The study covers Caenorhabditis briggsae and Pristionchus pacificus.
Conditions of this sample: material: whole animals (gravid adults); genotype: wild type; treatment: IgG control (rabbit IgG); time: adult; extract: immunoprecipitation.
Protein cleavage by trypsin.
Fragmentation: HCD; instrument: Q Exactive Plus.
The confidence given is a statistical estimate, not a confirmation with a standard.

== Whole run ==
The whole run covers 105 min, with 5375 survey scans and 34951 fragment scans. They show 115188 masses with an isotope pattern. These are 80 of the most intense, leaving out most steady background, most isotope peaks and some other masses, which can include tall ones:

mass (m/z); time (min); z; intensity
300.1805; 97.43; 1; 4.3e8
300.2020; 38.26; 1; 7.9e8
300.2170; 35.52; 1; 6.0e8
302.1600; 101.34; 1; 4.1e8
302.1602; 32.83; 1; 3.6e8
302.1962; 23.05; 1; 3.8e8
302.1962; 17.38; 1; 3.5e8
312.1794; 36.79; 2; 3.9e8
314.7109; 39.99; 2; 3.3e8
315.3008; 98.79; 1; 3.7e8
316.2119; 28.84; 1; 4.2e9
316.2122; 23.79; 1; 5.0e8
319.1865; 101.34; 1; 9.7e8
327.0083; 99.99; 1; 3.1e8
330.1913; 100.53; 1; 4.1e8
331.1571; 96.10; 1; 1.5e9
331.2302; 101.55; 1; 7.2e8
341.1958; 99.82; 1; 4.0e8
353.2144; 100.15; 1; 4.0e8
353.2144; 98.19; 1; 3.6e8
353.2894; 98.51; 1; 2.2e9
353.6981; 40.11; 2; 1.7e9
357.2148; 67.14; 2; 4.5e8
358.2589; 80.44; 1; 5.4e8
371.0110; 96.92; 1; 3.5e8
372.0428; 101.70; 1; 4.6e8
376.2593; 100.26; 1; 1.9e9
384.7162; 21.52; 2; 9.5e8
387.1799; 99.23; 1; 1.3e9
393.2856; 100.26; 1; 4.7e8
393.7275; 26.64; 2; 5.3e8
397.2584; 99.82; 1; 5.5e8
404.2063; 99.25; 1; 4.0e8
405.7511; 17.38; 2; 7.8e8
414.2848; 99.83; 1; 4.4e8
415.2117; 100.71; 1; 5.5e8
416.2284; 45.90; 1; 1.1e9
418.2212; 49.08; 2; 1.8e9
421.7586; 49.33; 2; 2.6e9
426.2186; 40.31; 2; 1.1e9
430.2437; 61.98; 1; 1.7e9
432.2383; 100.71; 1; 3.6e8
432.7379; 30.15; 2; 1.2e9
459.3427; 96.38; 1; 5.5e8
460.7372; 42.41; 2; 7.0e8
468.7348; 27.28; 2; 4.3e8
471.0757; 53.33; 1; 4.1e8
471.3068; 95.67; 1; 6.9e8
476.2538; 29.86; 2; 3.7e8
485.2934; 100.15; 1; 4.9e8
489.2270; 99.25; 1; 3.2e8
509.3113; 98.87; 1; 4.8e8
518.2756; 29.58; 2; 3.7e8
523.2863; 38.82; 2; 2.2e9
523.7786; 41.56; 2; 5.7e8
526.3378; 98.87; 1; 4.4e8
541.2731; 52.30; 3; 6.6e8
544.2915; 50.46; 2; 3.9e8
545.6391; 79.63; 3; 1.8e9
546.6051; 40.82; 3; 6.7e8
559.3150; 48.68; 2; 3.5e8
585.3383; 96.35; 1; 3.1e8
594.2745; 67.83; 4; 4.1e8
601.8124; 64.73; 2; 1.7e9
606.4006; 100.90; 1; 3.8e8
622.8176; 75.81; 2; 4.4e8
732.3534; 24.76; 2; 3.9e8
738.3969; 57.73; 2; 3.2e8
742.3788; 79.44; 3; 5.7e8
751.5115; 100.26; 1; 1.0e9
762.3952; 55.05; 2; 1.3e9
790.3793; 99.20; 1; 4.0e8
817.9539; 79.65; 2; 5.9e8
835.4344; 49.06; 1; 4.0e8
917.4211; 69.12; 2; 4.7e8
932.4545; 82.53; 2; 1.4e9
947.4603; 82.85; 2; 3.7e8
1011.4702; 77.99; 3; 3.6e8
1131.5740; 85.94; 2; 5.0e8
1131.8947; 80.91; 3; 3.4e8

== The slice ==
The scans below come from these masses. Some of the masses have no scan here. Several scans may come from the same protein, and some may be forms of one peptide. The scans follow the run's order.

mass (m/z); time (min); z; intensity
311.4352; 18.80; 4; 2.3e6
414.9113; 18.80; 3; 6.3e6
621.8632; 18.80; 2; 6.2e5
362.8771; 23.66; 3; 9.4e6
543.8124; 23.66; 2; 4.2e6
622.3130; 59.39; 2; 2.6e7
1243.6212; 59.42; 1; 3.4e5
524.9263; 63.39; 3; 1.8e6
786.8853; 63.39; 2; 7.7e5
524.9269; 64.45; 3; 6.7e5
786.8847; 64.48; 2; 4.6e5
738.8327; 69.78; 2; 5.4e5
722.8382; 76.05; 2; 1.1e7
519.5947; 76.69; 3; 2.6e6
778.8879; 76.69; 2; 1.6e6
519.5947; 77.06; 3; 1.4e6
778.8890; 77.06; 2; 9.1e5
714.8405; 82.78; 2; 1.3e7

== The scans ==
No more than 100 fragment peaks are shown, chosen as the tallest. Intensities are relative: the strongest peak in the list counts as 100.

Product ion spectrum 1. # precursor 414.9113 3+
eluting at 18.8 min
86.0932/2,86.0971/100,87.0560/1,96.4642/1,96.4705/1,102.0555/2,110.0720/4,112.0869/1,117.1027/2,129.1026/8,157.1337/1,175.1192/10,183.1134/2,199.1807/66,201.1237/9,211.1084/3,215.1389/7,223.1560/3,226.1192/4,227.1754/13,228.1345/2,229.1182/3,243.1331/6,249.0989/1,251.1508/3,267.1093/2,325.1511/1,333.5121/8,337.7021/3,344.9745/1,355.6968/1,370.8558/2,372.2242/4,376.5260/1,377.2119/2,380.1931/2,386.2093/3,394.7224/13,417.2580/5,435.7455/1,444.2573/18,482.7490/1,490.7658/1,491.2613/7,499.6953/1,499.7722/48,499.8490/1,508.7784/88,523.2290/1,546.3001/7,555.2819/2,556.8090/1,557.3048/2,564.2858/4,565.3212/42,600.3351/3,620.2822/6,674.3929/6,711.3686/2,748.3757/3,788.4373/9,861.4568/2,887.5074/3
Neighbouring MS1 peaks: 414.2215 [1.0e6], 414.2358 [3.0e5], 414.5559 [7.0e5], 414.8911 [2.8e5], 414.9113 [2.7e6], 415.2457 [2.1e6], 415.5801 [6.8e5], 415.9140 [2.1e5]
Identified fragments: imm L/I at 86.0971, imm N at 87.0560, imm E at 102.0555, imm R-NH3 at 112.0869, y1 at 175.1192, a2 at 199.1807, int EV-CO at 201.1237, int EV-H2O at 211.1084, b2 at 227.1754, int EV at 229.1182, y5^2 at 337.7021, y6-NH3^2 at 386.2093, y6^2 at 394.7224, y3 at 417.2580, y7-NH3^2 at 435.7455, y7^2 at 444.2573, y8-H2O^2 at 499.7722, y8^2 at 508.7784, y4 at 546.3001, y9-NH3^2 at 556.8090, y9^2 at 565.3212, y5 at 674.3929, y6 at 788.4373, y7 at 887.5074
Match: LIEVNKENKR [confident]
Probably mixed in: IEHIKPSTC[Carbamidomethyl]R, charge 3, m/z 414.22; its peaks: b2 at 243.1331, b3 at 380.1931, y4 at 523.2290, y5 at 620.2822, y6 at 748.3757, y7 at 861.4568

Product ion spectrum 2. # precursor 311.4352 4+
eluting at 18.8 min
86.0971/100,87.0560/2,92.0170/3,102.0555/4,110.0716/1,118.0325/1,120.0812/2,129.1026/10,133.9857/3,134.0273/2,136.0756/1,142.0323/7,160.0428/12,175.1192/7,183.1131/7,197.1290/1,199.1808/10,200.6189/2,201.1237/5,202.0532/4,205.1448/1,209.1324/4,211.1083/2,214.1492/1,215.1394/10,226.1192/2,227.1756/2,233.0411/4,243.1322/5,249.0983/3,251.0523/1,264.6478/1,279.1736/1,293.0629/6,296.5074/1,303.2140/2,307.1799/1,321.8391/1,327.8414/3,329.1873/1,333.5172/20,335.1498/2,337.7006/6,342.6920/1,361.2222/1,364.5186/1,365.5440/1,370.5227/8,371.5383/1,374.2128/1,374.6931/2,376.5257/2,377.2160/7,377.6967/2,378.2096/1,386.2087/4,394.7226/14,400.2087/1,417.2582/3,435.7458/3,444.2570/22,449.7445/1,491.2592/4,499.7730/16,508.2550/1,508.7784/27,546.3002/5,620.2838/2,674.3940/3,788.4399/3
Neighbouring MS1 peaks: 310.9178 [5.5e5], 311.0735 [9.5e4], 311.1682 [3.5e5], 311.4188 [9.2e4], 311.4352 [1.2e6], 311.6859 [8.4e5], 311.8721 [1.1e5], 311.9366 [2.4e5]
The same neutral mass as scan 1, at another charge and at about the same time. Recurring here: that scan's y3, y4, y5, y5^2, y6, y6^2, y7^2 and y8^2.
Identified fragments: imm L/I at 86.0971, imm N at 87.0560, imm E at 102.0555, y1 at 175.1192, a2 at 199.1808, y3-NH3^2 at 200.6189, y3^2 at 209.1324, int IE-CO at 215.1394, b2 at 227.1756, int IE at 243.1322, y4-H2O^2 at 264.6478, y7^3 at 296.5074, y2 at 303.2140, parent-NH3^4 at 307.1799, y5-NH3^2 at 329.1873, y5^2 at 337.7006, y9^3 at 377.2160, y6-NH3^2 at 386.2087, y6^2 at 394.7226, y3 at 417.2582, y7-NH3^2 at 435.7458, y7^2 at 444.2570, y8-H2O^2 at 499.7730, y8^2 at 508.7784, y4 at 546.3002, y5 at 674.3940, y6 at 788.4399
Match: LIEVNKENKR [confident]

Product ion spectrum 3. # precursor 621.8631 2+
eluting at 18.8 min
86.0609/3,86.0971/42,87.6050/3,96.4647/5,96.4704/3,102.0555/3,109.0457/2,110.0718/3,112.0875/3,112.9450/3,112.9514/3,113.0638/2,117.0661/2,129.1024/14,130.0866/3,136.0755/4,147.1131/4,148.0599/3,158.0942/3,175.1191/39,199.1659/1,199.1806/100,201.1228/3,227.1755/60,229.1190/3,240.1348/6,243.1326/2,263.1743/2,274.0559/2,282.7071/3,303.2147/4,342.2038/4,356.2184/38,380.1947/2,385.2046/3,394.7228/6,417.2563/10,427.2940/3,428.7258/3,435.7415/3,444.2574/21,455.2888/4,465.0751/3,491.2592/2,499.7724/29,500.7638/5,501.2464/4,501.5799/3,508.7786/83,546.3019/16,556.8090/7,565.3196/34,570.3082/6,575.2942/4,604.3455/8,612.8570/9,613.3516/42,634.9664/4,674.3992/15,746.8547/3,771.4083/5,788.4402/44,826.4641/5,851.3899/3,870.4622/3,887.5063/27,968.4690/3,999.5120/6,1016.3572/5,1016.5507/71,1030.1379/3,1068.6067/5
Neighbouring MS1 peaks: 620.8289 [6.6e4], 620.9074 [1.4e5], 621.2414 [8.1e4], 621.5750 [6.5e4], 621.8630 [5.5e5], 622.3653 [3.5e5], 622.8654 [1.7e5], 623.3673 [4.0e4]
The same neutral mass as scan 2, at another charge and at about the same time. Recurring here: that scan's y2, y3, y4, y5, y6, y6^2, y7^2 and y8^2.
Identified fragments: imm L/I at 86.0971, imm E at 102.0555, imm R-NH3 at 112.0875, y1-NH3 at 158.0942, y1 at 175.1191, a2 at 199.1806, int EV-CO at 201.1228, b2 at 227.1755, int EV at 229.1190, int IE at 243.1326, y2 at 303.2147, int IEV at 342.2038, b3 at 356.2184, y6^2 at 394.7228, y3 at 417.2563, a4 at 427.2940, y7-NH3^2 at 435.7415, y7^2 at 444.2574, b4 at 455.2888, y8-H2O^2 at 499.7724, y8^2 at 508.7786, y4 at 546.3019, y9-NH3^2 at 556.8090, y9^2 at 565.3196, parent-H2O^2 at 612.8570, parent-NH3^2 at 613.3516, y5 at 674.3992, y6-NH3 at 771.4083, y6 at 788.4402, b7 at 826.4641, y7 at 887.5063, y8 at 1016.5507, b9 at 1068.6067
Match: LIEVNKENKR [confident]

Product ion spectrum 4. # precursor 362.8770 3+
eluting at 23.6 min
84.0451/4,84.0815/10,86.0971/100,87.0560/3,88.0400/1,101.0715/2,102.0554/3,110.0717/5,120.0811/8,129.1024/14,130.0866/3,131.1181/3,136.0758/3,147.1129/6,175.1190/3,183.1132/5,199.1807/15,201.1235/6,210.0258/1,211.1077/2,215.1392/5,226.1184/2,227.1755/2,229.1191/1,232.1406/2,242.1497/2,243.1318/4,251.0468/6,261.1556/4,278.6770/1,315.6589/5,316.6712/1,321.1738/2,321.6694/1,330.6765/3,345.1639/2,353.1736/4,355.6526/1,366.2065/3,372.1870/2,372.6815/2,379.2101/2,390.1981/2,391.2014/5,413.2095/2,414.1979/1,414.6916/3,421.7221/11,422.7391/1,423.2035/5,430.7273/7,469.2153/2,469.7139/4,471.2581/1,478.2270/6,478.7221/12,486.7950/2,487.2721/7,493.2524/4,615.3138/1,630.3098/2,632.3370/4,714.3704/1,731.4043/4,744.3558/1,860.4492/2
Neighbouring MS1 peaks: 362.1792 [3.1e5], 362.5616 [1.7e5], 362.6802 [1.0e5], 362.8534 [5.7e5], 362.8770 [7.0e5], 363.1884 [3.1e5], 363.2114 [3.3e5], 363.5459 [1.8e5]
Against scan 3, the neutral mass is about 156.10 Da lighter. The peaks in common include that scan's b2. Shifted by that mass, divided by the ion's charge: scan 3's y2 to 147.1129 (y1 here), y3 to 261.1556 (y2 here), y4 to 390.1981 (y3 here), y6 to 632.3370 (y5 here), y6^2 to 316.6712 (y5^2 here).
Identified fragments: imm E-H2O at 84.0451, imm K-NH3 at 84.0815, imm L/I at 86.0971, imm N at 87.0560, imm E at 102.0554, y1-H2O at 129.1024, y1-NH3 at 130.0866, y1 at 147.1129, a2 at 199.1807, int EV-CO at 201.1235, int EV-H2O at 211.1077, int IE-CO at 215.1392, b2 at 227.1755, int EV at 229.1191, int IE at 243.1318, y2 at 261.1556, y5^2 at 316.6712, y6^2 at 366.2065, y3-H2O at 372.1870, y3 at 390.1981, y7-H2O^2 at 421.7221, y7^2 at 430.7273, int EVNK at 471.2581, y8^2 at 487.2721, y5-NH3 at 615.3138, y5 at 632.3370, y6 at 731.4043, y7 at 860.4492
Match: LIEVNKENK [confident]
Probably mixed in: IQTNHNFGR, charge 3, m/z 362.85; its peaks: y1 at 175.1190, y2 at 232.1406, b2 at 242.1497, y3 at 379.2101, y4 at 493.2524, y5 at 630.3098, y6 at 744.3558

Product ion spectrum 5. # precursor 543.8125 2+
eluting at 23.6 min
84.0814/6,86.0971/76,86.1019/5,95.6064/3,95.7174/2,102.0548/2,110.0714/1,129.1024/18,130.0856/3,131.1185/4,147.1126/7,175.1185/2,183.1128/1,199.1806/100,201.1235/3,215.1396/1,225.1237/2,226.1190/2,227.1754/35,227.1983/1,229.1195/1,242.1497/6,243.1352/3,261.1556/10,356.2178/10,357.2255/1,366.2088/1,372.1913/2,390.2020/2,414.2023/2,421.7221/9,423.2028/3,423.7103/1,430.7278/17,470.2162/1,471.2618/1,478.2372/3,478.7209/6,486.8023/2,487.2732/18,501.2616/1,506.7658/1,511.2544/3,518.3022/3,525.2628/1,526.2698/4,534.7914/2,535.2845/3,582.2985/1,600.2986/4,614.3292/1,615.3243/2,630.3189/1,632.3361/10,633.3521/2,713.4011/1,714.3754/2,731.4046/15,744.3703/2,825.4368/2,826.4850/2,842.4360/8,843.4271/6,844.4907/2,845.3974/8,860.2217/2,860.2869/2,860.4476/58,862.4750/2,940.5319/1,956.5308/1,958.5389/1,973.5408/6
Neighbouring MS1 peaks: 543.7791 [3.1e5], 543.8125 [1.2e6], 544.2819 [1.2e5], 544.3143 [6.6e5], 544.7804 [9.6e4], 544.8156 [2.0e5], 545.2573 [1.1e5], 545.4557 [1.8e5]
The same neutral mass as scan 4, in a different charge state and at about the same time. The peaks in common include that scan's y2, y3, y5, y6, y6^2, y7, y7^2 and y8^2.
Identified fragments: imm K-NH3 at 84.0814, imm L/I at 86.0971, imm E at 102.0548, y1-H2O at 129.1024, y1-NH3 at 130.0856, y1 at 147.1126, a2 at 199.1806, int EV-CO at 201.1235, int IE-CO at 215.1396, int IE-H2O at 225.1237, b2 at 227.1754, int EV at 229.1195, int IE at 243.1352, y2 at 261.1556, b3 at 356.2178, y6^2 at 366.2088, y3-H2O at 372.1913, y3 at 390.2020, y7-H2O^2 at 421.7221, y7^2 at 430.7278, y8^2 at 487.2732, y4-NH3 at 501.2616, y5-H2O at 614.3292, y5 at 632.3361, y6-H2O at 713.4011, y6-NH3 at 714.3754, y6 at 731.4046, y7-H2O at 842.4360, y7-NH3 at 843.4271, y7 at 860.4476, y8 at 973.5408
Match: LIEVNKENK [confident]

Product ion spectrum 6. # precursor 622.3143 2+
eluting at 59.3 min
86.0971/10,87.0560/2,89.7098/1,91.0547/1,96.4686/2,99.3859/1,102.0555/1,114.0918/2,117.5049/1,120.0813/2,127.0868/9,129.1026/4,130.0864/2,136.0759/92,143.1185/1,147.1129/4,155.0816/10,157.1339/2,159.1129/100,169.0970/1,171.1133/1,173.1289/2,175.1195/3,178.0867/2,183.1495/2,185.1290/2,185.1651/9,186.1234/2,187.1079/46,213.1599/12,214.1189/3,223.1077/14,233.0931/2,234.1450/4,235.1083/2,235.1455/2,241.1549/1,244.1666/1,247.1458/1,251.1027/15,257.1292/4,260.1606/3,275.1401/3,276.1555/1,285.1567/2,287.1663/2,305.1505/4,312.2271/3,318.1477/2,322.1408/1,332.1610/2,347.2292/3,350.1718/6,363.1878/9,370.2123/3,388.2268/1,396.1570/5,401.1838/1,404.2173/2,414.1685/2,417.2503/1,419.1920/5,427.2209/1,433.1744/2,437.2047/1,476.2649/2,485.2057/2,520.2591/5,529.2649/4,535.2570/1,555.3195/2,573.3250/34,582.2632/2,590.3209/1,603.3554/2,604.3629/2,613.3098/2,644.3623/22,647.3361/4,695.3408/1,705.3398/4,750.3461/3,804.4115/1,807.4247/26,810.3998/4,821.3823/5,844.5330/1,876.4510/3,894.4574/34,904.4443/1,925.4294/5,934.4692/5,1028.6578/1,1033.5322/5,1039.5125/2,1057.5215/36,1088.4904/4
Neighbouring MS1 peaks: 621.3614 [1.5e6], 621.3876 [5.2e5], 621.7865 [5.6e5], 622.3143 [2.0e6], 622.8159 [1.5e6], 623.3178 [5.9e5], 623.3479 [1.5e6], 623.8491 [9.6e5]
Identified fragments: imm L/I at 86.0971, imm E at 102.0555, y1-H2O at 129.1026, y1-NH3 at 130.0864, imm Y at 136.0759, y1 at 147.1129, a2 at 159.1129, b2-H2O at 169.0970, b2 at 187.1079, int YS-CO at 223.1077, int YS-H2O at 233.0931, int YA at 235.1083, int YS at 251.1027, y2 at 276.1555, y5^2 at 287.1663, int SYA at 322.1408, b3-H2O at 332.1610, b3 at 350.1718, y3 at 363.1878, int YSY-H2O at 396.1570, y7^2 at 404.2173, int YSY at 414.1685, b4-H2O at 419.1920, int PISE at 427.2209, b4 at 437.2047, int YSYA at 485.2057, y9-H2O^2 at 520.2591, y9^2 at 529.2649, y5-H2O at 555.3195, y5 at 573.3250, parent-H2O^2 at 613.3098, y6 at 644.3623, b7-H2O at 750.3461, y7 at 807.4247, y8-H2O at 876.4510, y8 at 894.4574, y9-H2O at 1039.5125, y9 at 1057.5215
Match: SVYSYAPISEK [confident]

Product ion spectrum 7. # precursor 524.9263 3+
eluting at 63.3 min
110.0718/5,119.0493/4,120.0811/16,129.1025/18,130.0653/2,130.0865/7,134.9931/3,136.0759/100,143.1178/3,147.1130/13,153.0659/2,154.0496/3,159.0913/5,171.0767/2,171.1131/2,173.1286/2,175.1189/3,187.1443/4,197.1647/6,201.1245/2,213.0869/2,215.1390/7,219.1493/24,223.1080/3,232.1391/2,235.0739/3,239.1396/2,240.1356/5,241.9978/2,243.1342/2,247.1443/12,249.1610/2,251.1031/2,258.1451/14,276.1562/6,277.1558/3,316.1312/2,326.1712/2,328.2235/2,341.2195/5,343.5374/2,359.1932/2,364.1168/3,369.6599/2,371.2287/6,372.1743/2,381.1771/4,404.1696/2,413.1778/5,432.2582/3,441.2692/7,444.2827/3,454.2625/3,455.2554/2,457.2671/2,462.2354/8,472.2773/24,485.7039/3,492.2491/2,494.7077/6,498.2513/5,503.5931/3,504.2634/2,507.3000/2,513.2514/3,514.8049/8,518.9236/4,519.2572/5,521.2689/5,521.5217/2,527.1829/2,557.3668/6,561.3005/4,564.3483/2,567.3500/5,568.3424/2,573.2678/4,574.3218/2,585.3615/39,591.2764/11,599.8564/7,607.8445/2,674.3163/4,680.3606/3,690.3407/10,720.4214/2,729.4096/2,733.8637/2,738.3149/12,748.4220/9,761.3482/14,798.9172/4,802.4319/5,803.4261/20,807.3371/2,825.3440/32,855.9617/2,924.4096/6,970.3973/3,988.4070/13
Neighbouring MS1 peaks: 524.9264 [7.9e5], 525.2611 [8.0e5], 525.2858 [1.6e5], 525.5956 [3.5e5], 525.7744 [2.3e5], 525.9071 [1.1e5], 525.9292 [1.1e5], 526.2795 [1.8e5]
Identified fragments: y1-H2O at 129.1025, y1-NH3 at 130.0865, imm Y at 136.0759, y1 at 147.1130, imm W at 159.0913, int TL-CO at 187.1443, int TL at 215.1390, y3-NH3^2 at 223.1080, int SM[Oxidation] at 235.0739, b2-H2O at 240.1356, int LY-CO at 249.1610, int YS at 251.1031, b2 at 258.1451, y2 at 276.1562, int LY at 277.1558, int EW at 316.1312, int TLL at 328.2235, b3 at 359.1932, int SM[Oxidation]E at 364.1168, y5^2 at 369.6599, y6-CH4SO^2 at 381.1771, y6-H2O^2 at 404.1696, y6^2 at 413.1778, a4 at 444.2827, b4-H2O at 454.2625, b4-NH3 at 455.2554, int ETLL at 457.2671, y3 at 462.2354, b4 at 472.2773, y7-H2O^2 at 485.7039, y7^2 at 494.7077, parent-CH4SO^3 at 503.5931, parent-H2O^3 at 518.9236, parent-H2O^3+i at 519.2572, int YSM[Oxidation]E at 527.1829, a5 at 557.3668, b5-H2O at 567.3500, y4-H2O at 573.2678, b5 at 585.3615, y4 at 591.2764, y5-CH4SO at 674.3163, y5 at 738.3149, b6 at 748.4220, y6-CH4SO at 761.3482, y6-H2O at 807.3371, y6 at 825.3440, y7-CH4SO at 924.4096, y7-H2O at 970.3973, y7 at 988.4070
Match: KETLLYSM[Oxidation]EWEK [confident]

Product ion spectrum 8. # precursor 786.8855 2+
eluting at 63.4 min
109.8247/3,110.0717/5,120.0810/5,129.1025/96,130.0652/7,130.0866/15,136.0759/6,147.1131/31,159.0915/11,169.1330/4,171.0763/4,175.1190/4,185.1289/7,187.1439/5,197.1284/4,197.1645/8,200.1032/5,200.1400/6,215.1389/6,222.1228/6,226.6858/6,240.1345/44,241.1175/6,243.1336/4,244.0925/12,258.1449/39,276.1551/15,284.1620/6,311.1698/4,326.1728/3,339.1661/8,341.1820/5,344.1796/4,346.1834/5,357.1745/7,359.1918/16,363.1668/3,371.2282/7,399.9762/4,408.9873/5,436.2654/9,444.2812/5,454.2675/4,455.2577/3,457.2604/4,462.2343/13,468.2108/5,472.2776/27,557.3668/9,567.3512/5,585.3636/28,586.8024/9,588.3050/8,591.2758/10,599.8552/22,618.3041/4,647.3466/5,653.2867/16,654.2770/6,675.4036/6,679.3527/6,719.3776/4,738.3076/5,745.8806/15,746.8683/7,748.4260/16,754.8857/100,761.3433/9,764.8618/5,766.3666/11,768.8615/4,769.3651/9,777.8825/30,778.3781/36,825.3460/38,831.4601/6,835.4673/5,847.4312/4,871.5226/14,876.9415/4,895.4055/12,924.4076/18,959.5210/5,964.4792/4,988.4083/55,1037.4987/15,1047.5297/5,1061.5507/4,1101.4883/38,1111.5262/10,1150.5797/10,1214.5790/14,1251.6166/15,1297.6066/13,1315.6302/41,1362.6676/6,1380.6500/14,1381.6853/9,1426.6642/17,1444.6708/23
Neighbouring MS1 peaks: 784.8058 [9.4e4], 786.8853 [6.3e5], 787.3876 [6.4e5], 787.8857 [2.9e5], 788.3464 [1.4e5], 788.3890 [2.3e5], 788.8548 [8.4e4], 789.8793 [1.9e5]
Same neutral mass as scan 7, in a different charge state and at about the same time. Shared peaks include scan 7's b6, y1, y2, y3, y4, y5, y6 and y7.
Identified fragments: y1-H2O at 129.1025, y1-NH3 at 130.0866, imm Y at 136.0759, y1 at 147.1131, imm W at 159.0915, int TL-CO at 187.1439, int TL-H2O at 197.1284, int TL at 215.1389, b2-H2O at 240.1345, b2-NH3 at 241.1175, b2 at 258.1449, y2 at 276.1551, int ETL-H2O at 326.1728, b3-H2O at 341.1820, int ETL at 344.1796, b3 at 359.1918, a4 at 444.2812, b4-H2O at 454.2675, b4-NH3 at 455.2577, y3 at 462.2343, b4 at 472.2776, a5 at 557.3668, b5-H2O at 567.3512, b5 at 585.3636, y4 at 591.2758, y5 at 738.3076, b6 at 748.4260, parent-CH4SO^2 at 754.8857, y6-CH4SO at 761.3433, parent-H2O^2 at 777.8825, parent-NH3^2 at 778.3781, y6 at 825.3460, b7 at 835.4673, y7-CH4SO at 924.4076, b8-H2O at 964.4792, y7 at 988.4083, y8-CH4SO at 1037.4987, b9-CH4SO at 1047.5297, y8 at 1101.4883, b9 at 1111.5262, y9-CH4SO at 1150.5797, y9 at 1214.5790, b10 at 1297.6066, y10 at 1315.6302, b11-CH4SO at 1362.6676, b11 at 1426.6642, y11 at 1444.6708
Match: KETLLYSM[Oxidation]EWEK [confident]

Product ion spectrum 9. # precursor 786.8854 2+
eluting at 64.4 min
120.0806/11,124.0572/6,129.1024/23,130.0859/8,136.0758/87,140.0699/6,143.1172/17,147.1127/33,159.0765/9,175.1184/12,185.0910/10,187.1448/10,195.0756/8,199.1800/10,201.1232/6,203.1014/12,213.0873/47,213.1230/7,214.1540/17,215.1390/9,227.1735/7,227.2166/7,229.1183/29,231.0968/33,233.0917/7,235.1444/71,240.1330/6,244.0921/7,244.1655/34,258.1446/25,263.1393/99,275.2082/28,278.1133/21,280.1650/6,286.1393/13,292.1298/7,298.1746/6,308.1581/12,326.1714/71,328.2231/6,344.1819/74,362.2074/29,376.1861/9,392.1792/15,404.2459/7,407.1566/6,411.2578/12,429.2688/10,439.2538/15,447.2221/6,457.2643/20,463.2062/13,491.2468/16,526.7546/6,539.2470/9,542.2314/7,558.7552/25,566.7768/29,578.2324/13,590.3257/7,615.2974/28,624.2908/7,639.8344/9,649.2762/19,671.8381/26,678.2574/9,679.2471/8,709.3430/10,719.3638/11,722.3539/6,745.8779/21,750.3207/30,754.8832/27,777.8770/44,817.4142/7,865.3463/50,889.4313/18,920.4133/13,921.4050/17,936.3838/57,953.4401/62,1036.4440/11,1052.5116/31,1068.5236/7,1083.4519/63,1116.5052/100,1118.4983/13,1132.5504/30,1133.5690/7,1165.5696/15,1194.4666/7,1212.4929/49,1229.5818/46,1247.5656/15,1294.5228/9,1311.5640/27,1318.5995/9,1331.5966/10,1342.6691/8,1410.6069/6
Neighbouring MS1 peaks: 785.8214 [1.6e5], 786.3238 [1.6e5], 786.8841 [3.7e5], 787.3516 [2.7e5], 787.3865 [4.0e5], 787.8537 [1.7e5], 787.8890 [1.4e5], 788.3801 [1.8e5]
Identified fragments: y1-H2O at 129.1024, y1-NH3 at 130.0859, imm Y at 136.0758, y1 at 147.1127, a2 at 203.1014, b2-H2O at 213.0873, b2 at 231.0968, y2 at 275.2082, b3-H2O at 326.1714, int TLL at 328.2231, b3 at 344.1819, y3 at 404.2459, a4 at 429.2688, b4-H2O at 439.2538, b4 at 457.2643, y8-CH4SO^2 at 526.7546, y8^2 at 558.7552, y4 at 590.3257, y9^2 at 615.2974, y10-CH4SO^2 at 639.8344, y10^2 at 671.8381, y5 at 719.3638, y11^2 at 722.3539, parent-CH4SO^2 at 754.8832, parent-H2O^2 at 777.8770, y7 at 953.4401, y8 at 1116.5052, y9 at 1229.5818, y10 at 1342.6691
Match: ETLLYSM[Oxidation]EWEKK [confident]

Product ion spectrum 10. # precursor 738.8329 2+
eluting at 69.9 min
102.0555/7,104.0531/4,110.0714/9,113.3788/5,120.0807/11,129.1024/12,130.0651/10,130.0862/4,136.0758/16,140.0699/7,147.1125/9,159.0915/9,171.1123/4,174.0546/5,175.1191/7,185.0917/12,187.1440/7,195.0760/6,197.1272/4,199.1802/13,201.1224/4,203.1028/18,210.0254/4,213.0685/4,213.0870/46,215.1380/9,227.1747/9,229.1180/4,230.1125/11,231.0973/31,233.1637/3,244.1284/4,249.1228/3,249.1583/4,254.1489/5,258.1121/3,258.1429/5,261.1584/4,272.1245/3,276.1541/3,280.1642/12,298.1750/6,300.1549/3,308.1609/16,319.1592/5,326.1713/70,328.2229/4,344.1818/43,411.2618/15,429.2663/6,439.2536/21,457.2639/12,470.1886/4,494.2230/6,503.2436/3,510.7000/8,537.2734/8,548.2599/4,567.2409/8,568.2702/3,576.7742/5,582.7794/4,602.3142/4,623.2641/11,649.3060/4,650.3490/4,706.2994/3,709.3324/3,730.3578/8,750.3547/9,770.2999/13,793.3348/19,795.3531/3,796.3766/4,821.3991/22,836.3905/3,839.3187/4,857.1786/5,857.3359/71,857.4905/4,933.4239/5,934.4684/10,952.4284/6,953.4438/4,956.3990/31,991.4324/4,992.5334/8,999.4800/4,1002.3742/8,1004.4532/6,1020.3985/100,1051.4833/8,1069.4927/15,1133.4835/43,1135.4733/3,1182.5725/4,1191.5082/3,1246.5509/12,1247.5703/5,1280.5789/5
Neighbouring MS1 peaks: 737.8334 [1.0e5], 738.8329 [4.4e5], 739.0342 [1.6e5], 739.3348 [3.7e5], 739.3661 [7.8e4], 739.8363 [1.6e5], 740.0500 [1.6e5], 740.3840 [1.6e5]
Compared with scan 9, the neutral mass is about 96.11 Da lighter. The peaks in common include scan 9's b2, b3, b4 and y1. Shifted by that mass, divided by the ion's charge: that scan's y4 to 494.2230 (y3 here), y5 to 623.2641 (y4 here), y7 to 857.3359 (y6 here), y8 to 1020.3985 (y7 here), y8^2 to 510.7000 (y7^2 here).
Identified fragments: a1 at 102.0555, imm M at 104.0531, y1-H2O at 129.1024, y1-NH3 at 130.0862, imm Y at 136.0758, y1 at 147.1125, imm W at 159.0915, int TL-CO at 187.1440, int TL-H2O at 197.1272, int LL-CO at 199.1802, a2 at 203.1028, b2-H2O at 213.0870, int TL at 215.1380, int LL at 227.1747, b2 at 231.0973, y2-H2O at 258.1429, y2 at 276.1541, b3-H2O at 326.1713, int TLL at 328.2229, b3 at 344.1818, a4 at 429.2663, b4-H2O at 439.2536, b4 at 457.2639, y3 at 494.2230, y7^2 at 510.7000, y8^2 at 567.2409, b5-H2O at 602.3142, y4 at 623.2641, y5-CH4SO at 706.2994, y5 at 770.2999, y6-CH4SO at 793.3348, b7-H2O at 836.3905, y6-H2O at 839.3187, y6 at 857.3359, y7-CH4SO at 956.3990, y7-H2O at 1002.3742, y7 at 1020.3985, y8 at 1133.4835, y9 at 1246.5509
Match: ETLLYSM[Oxidation]EW[Dioxidation]EK [probable]

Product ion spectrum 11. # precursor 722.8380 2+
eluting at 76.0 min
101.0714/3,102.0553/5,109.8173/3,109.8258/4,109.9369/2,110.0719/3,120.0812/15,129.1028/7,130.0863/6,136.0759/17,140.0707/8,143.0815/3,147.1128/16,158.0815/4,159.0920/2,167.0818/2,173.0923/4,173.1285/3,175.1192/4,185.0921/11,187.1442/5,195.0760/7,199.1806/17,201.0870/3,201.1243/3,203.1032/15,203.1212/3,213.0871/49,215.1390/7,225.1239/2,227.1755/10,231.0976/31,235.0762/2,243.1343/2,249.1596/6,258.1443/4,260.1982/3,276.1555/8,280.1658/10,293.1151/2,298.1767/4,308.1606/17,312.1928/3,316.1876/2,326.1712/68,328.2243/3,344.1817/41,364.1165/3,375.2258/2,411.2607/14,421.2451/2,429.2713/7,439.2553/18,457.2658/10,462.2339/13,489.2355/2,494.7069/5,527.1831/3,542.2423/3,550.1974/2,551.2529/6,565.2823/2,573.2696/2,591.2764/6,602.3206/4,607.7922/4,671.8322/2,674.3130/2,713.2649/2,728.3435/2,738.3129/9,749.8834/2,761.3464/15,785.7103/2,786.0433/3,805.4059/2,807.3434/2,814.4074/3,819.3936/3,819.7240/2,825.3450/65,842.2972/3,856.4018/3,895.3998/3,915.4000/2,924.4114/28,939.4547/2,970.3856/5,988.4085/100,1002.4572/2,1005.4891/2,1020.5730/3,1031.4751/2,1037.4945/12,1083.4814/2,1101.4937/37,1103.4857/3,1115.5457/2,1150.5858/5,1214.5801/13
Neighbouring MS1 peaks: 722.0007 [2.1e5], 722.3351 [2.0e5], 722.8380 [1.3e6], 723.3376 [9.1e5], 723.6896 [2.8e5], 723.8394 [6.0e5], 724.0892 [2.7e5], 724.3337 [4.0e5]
Compared with scan 10, the neutral mass is about 31.99 Da lighter. Shared peaks include scan 10's b2, b3, b4, y1 and y2. Shifted by that mass: scan 10's y3 to 462.2339, y4 to 591.2764, y5 to 738.3129, y6 to 825.3450, y7 to 988.4085.
Identified fragments: a1 at 102.0553, y1-H2O at 129.1028, y1-NH3 at 130.0863, imm Y at 136.0759, y1 at 147.1128, imm W at 159.0920, int TL-CO at 187.1442, int LL-CO at 199.1806, a2 at 203.1032, b2-H2O at 213.0871, int TL at 215.1390, int LL at 227.1755, b2 at 231.0976, int SM[Oxidation] at 235.0762, y2-H2O at 258.1443, y2 at 276.1555, a3 at 316.1876, b3-H2O at 326.1712, int TLL at 328.2243, b3 at 344.1817, int SM[Oxidation]E at 364.1165, a4 at 429.2713, b4-H2O at 439.2553, b4 at 457.2658, y3 at 462.2339, y7^2 at 494.7069, int YSM[Oxidation]E at 527.1831, y8-H2O^2 at 542.2423, int SM[Oxidation]EW at 550.1974, y8^2 at 551.2529, y4-H2O at 573.2696, y4 at 591.2764, b5-H2O at 602.3206, y9^2 at 607.7922, y5-CH4SO at 674.3130, y5 at 738.3129, y6-CH4SO at 761.3464, y6 at 825.3450, y7-CH4SO at 924.4114, y7 at 988.4085, y8-CH4SO at 1037.4945, y8-H2O at 1083.4814, y8 at 1101.4937, y9-CH4SO at 1150.5858, y9 at 1214.5801
Match: ETLLYSM[Oxidation]EWEK [confident]

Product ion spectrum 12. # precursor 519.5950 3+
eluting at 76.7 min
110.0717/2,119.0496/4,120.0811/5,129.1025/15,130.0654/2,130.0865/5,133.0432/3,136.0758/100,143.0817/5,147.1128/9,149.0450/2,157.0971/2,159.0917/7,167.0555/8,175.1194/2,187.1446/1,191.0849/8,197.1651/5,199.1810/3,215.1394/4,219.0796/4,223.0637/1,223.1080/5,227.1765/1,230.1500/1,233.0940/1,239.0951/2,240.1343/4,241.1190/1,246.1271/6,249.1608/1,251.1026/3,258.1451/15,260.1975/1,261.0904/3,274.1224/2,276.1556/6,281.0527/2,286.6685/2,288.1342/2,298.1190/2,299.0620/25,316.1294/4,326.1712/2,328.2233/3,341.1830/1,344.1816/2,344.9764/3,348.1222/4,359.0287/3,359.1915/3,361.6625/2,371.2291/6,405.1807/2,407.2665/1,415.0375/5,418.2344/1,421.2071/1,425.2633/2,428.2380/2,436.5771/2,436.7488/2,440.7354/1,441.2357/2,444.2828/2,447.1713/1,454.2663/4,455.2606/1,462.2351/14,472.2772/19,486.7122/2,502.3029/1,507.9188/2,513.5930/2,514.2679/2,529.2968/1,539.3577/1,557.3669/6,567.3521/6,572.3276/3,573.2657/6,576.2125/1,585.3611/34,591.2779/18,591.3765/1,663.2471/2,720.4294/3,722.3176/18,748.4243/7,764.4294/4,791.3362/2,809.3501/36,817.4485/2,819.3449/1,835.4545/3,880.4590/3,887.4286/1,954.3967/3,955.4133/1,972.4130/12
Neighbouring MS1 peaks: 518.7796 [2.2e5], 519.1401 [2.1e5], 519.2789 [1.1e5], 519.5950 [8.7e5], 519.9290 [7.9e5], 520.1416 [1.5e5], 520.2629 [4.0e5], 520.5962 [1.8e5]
Compared with scan 8, this peptide measures about 15.99 Da lighter. Recurring here: scan 8's b4, b5, b6, b7, y1, y2, y3 and y4. Moved by the same mass: that scan's y5 to 722.3176, y6 to 809.3501, y7 to 972.4130.
Identified fragments: y1-H2O at 129.1025, y1-NH3 at 130.0865, imm Y at 136.0758, y1 at 147.1128, imm W at 159.0917, int TL-CO at 187.1446, int SM-CO at 191.0849, int LL-CO at 199.1810, int TL at 215.1394, int SM at 219.0796, y3-NH3^2 at 223.1080, int LL at 227.1765, a2 at 230.1500, int ME-CO at 233.0940, b2-H2O at 240.1343, b2-NH3 at 241.1190, int YS at 251.1026, b2 at 258.1451, int ME at 261.0904, y2 at 276.1556, int EW-CO at 288.1342, int EW-H2O at 298.1190, int EW at 316.1294, int ETL-H2O at 326.1712, int TLL at 328.2233, b3-H2O at 341.1830, int ETL at 344.1816, int SME at 348.1222, b3 at 359.1915, y5^2 at 361.6625, y6^2 at 405.1807, b7^2 at 418.2344, a4 at 444.2828, int MEW at 447.1713, b4-H2O at 454.2663, y3 at 462.2351, b4 at 472.2772, y7^2 at 486.7122, parent-H2O^3 at 513.5930, a5 at 557.3669, b5-H2O at 567.3521, y4-H2O at 573.2657, int MEWE at 576.2125, b5 at 585.3611, y4 at 591.2779, a6 at 720.4294, y5 at 722.3176, b6 at 748.4243, y6-H2O at 791.3362, y6 at 809.3501, b7-H2O at 817.4485, b7 at 835.4545, y7-H2O at 954.3967, y7 at 972.4130
Match: KETLLYSMEWEK [confident]

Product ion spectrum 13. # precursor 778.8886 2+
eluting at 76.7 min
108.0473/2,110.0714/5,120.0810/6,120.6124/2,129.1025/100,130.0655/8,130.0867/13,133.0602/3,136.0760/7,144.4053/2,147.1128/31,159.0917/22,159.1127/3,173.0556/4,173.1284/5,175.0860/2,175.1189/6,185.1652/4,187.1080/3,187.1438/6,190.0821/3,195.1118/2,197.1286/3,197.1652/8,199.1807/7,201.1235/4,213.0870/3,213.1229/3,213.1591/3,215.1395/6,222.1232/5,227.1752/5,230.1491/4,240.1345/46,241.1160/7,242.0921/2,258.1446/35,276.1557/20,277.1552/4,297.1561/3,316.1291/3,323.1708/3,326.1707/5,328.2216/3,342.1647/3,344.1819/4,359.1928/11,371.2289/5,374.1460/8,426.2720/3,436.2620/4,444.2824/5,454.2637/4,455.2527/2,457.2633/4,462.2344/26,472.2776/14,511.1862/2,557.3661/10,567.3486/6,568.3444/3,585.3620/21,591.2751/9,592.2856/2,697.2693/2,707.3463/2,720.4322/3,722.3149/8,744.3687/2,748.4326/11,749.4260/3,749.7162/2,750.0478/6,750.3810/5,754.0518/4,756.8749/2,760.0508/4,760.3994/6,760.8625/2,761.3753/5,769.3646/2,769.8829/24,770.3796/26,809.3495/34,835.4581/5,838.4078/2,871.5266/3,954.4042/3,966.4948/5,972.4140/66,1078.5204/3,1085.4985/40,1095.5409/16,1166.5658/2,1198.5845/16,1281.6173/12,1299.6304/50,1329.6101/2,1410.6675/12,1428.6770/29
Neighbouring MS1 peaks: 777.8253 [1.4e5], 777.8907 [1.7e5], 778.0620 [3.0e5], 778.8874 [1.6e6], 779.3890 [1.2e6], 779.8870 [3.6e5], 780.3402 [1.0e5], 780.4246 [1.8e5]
The same neutral mass as scan 12, at another charge and at about the same time. Recurring here: scan 12's b7, y1, y2, y3, y4, y5, y6 and y7.
Identified fragments: y1-H2O at 129.1025, y1-NH3 at 130.0867, imm Y at 136.0760, y1 at 147.1128, imm W at 159.0917, int TL-CO at 187.1438, int TL-H2O at 197.1286, int LL-CO at 199.1807, int TL at 215.1395, int LL at 227.1752, a2 at 230.1491, b2-H2O at 240.1345, b2-NH3 at 241.1160, b2 at 258.1446, y2 at 276.1557, int LY at 277.1552, int EW at 316.1291, int ETL-H2O at 326.1707, int TLL at 328.2216, b3-NH3 at 342.1647, int ETL at 344.1819, b3 at 359.1928, a4 at 444.2824, b4-H2O at 454.2637, b4-NH3 at 455.2527, int ETLL at 457.2633, y3 at 462.2344, b4 at 472.2776, int YSME at 511.1862, a5 at 557.3661, b5-H2O at 567.3486, b5 at 585.3620, y4 at 591.2751, a6 at 720.4322, y5 at 722.3149, b6 at 748.4326, parent-H2O^2 at 769.8829, parent-NH3^2 at 770.3796, y6 at 809.3495, b7 at 835.4581, y7-H2O at 954.4042, b8 at 966.4948, y7 at 972.4140, b9-NH3 at 1078.5204, y8 at 1085.4985, b9 at 1095.5409, y9 at 1198.5845, b10 at 1281.6173, y10 at 1299.6304, b11 at 1410.6675, y11 at 1428.6770
Match: KETLLYSMEWEK [confident]

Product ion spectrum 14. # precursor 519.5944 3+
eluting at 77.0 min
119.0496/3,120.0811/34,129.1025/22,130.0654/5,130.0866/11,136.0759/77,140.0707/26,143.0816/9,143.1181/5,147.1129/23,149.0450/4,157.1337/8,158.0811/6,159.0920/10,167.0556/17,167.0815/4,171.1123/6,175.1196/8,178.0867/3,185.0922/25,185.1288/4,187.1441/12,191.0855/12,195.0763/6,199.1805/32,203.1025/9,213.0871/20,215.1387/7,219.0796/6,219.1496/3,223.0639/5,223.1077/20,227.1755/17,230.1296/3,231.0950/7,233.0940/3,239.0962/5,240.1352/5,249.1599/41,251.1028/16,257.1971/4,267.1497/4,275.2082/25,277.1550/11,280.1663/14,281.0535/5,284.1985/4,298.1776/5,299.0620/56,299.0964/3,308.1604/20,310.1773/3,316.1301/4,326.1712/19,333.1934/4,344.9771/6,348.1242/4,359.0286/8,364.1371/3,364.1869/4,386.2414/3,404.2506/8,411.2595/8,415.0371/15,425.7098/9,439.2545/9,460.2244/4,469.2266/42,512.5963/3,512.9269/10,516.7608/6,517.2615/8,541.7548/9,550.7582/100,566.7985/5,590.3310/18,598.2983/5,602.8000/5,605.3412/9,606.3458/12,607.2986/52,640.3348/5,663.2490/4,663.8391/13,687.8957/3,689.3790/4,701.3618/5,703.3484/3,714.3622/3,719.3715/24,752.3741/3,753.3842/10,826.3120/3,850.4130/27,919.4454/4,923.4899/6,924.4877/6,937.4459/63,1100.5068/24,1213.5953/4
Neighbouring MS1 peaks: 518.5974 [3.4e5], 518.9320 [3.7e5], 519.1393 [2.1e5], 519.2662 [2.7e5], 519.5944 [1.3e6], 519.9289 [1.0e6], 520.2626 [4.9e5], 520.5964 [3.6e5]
Against scan 9, the neutral mass is about 15.99 Da lighter. Recurring here: that scan's b2, y1, y2, y3, y4 and y5. Moved by the same mass, divided by the ion's charge: that scan's y7 to 937.4459, y8 to 1100.5068, y8^2 to 550.7582, y9 to 1213.5953, y9^2 to 607.2986.
Identified fragments: y1-H2O at 129.1025, y1-NH3 at 130.0866, imm Y at 136.0759, y1 at 147.1129, imm W at 159.0920, int TL-CO at 187.1441, int SM-CO at 191.0855, int LL-CO at 199.1805, a2 at 203.1025, b2-H2O at 213.0871, int TL at 215.1387, int SM at 219.0796, int YS-CO at 223.1077, int LL at 227.1755, b2 at 231.0950, int YS-H2O at 233.0940, int LY-CO at 249.1599, int YS at 251.1028, y2-H2O at 257.1971, y2 at 275.2082, int LY at 277.1550, int EW at 316.1301, b3-H2O at 326.1712, int SME at 348.1242, int LYS at 364.1869, y3-H2O at 386.2414, y3 at 404.2506, y6^2 at 425.7098, b4-H2O at 439.2545, y7-H2O^2 at 460.2244, y7^2 at 469.2266, y8-H2O^2 at 541.7548, y8^2 at 550.7582, y4 at 590.3310, y9-H2O^2 at 598.2983, y9^2 at 607.2986, y10^2 at 663.8391, y5-H2O at 701.3618, y11^2 at 714.3622, y5 at 719.3715, y6 at 850.4130, y7 at 937.4459, y8 at 1100.5068, y9 at 1213.5953
Match: ETLLYSMEWEKK [confident]

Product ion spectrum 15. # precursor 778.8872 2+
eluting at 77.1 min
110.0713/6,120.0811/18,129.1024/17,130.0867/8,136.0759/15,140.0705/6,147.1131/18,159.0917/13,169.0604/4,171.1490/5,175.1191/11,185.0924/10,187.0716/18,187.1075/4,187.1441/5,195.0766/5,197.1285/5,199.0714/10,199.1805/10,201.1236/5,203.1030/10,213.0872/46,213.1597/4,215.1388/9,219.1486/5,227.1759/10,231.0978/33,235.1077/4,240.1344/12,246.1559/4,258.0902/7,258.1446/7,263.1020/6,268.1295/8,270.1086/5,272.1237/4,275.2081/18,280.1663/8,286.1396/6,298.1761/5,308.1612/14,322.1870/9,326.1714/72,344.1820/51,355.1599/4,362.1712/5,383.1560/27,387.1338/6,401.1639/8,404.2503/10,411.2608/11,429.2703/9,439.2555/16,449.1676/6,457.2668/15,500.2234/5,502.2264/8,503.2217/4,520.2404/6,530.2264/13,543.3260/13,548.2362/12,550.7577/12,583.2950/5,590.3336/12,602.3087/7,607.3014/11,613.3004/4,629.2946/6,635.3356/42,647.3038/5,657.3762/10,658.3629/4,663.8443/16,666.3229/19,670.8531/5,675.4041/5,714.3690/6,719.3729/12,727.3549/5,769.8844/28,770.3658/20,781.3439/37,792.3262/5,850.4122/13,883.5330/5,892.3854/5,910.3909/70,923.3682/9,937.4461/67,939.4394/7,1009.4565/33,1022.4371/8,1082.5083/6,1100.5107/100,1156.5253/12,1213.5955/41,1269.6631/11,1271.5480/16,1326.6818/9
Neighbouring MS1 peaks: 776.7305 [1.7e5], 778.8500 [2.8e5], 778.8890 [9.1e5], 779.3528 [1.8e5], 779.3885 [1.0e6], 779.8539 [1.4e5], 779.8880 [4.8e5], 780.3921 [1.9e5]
The same neutral mass as scan 14, at another charge and at about the same time. The peaks in common include that scan's y6, y7, y8, y8^2, y9, y9^2, y10^2 and y11^2.
Identified fragments: y1-H2O at 129.1024, y1-NH3 at 130.0867, imm Y at 136.0759, y1 at 147.1131, imm W at 159.0917, int TL-CO at 187.1441, int TL-H2O at 197.1285, int LL-CO at 199.1805, a2 at 203.1030, b2-H2O at 213.0872, int TL at 215.1388, int LL at 227.1759, b2 at 231.0978, int EK-H2O at 240.1344, int EK at 258.1446, y2 at 275.2081, b3-H2O at 326.1714, b3 at 344.1820, y3 at 404.2503, a4 at 429.2703, b4-H2O at 439.2555, b4 at 457.2668, y8^2 at 550.7577, y4 at 590.3336, y9^2 at 607.3014, y10^2 at 663.8443, y11^2 at 714.3690, y5 at 719.3729, parent-H2O^2 at 769.8844, y6 at 850.4122, y7 at 937.4461, y8-H2O at 1082.5083, y8 at 1100.5107, y9 at 1213.5955, y10 at 1326.6818
Match: ETLLYSMEWEKK [confident]

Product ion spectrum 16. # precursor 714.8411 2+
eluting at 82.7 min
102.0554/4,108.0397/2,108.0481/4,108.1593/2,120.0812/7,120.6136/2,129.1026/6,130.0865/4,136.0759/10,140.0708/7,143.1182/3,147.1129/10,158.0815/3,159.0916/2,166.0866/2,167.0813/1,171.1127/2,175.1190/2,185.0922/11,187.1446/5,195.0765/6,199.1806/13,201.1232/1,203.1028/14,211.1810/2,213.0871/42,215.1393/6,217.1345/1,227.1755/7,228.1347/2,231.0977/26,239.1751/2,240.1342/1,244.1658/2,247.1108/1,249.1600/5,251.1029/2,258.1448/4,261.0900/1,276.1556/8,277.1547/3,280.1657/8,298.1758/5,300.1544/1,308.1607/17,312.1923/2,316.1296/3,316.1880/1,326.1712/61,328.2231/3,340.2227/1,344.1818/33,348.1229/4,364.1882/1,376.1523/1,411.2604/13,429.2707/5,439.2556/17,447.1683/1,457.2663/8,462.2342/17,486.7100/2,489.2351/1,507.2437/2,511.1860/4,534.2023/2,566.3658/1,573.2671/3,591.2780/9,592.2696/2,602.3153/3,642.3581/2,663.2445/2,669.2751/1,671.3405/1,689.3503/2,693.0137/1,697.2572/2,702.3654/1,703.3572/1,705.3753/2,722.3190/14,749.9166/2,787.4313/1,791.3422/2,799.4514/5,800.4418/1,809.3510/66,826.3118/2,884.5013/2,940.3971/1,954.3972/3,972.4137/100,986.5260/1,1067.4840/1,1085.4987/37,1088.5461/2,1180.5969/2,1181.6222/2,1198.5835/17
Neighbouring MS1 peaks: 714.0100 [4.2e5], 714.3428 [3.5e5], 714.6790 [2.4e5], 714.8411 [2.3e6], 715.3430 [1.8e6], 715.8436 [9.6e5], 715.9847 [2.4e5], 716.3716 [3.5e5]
Relative to scan 11, the neutral mass is about 15.99 Da lighter. Shared peaks include scan 11's b2, b3, b4, y1, y2, y3 and y4. Moved by the same mass, divided by the ion's charge: that scan's y5 to 722.3190, y6 to 809.3510, y7 to 972.4137, y7^2 to 486.7100, y8 to 1085.4987.
Identified fragments: a1 at 102.0554, y1-H2O at 129.1026, y1-NH3 at 130.0865, imm Y at 136.0759, y1 at 147.1129, imm W at 159.0916, int TL-CO at 187.1446, int LL-CO at 199.1806, a2 at 203.1028, b2-H2O at 213.0871, int TL at 215.1393, int LL at 227.1755, b2 at 231.0977, int LY-CO at 249.1600, int YS at 251.1029, y2-H2O at 258.1448, int ME at 261.0900, y2 at 276.1556, int LY at 277.1547, int EW at 316.1296, a3 at 316.1880, b3-H2O at 326.1712, int TLL at 328.2231, b3 at 344.1818, int SME at 348.1229, int LYS at 364.1882, a4 at 429.2707, b4-H2O at 439.2556, int MEW at 447.1683, b4 at 457.2663, y3 at 462.2342, y7^2 at 486.7100, int YSME at 511.1860, int SMEW at 534.2023, y4-H2O at 573.2671, y4 at 591.2780, b5-H2O at 602.3153, b6-H2O at 689.3503, y5 at 722.3190, y6-H2O at 791.3422, y6 at 809.3510, y7-H2O at 954.3972, y7 at 972.4137, y8-H2O at 1067.4840, y8 at 1085.4987, y9 at 1198.5835
Match: ETLLYSMEWEK [confident]

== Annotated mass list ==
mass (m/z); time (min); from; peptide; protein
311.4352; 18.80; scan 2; LIEVNKENKR; Uncharacterized protein (A0A454XUG5)
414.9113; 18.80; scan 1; LIEVNKENKR; Uncharacterized protein (A0A454XUG5)
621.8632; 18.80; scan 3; LIEVNKENKR; Uncharacterized protein (A0A454XUG5)
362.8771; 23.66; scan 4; LIEVNKENK; Uncharacterized protein (A0A454XUG5)
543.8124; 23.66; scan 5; LIEVNKENK; Uncharacterized protein (A0A454XUG5)
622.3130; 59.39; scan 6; SVYSYAPISEK; Uncharacterized protein (A0A454XUG5)
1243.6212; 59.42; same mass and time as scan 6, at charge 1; SVYSYAPISEK; Uncharacterized protein (A0A454XUG5)
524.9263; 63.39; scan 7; KETLLYSM[Oxidation]EWEK; Uncharacterized protein (A0A454XUG5)
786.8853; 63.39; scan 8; KETLLYSM[Oxidation]EWEK; Uncharacterized protein (A0A454XUG5)
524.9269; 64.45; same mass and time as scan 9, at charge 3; ETLLYSM[Oxidation]EWEKK; Uncharacterized protein (A0A454XUG5)
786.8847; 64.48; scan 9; ETLLYSM[Oxidation]EWEKK; Uncharacterized protein (A0A454XUG5)
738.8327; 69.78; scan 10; ETLLYSM[Oxidation]EW[Dioxidation]EK; Uncharacterized protein (A0A454XUG5)
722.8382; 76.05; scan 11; ETLLYSM[Oxidation]EWEK; Uncharacterized protein (A0A454XUG5)
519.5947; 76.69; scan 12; KETLLYSMEWEK; Uncharacterized protein (A0A454XUG5)
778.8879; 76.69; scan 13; KETLLYSMEWEK; Uncharacterized protein (A0A454XUG5)
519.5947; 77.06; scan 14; ETLLYSMEWEKK; Uncharacterized protein (A0A454XUG5)
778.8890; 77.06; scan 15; ETLLYSMEWEKK; Uncharacterized protein (A0A454XUG5)
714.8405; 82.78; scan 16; ETLLYSMEWEK; Uncharacterized protein (A0A454XUG5)

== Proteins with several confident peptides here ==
- Scans 1, 2, 3, 4, 5, 6, 7, 8, 9, 10, 11, 12, 13, 14, 15 and 16: 6 peptides of Uncharacterized protein (WBGene00111438, A0A454XUG5, Pristionchus pacificus). These scans cover residues 283-293, 307-316 and 325-337 of its 1709 residues.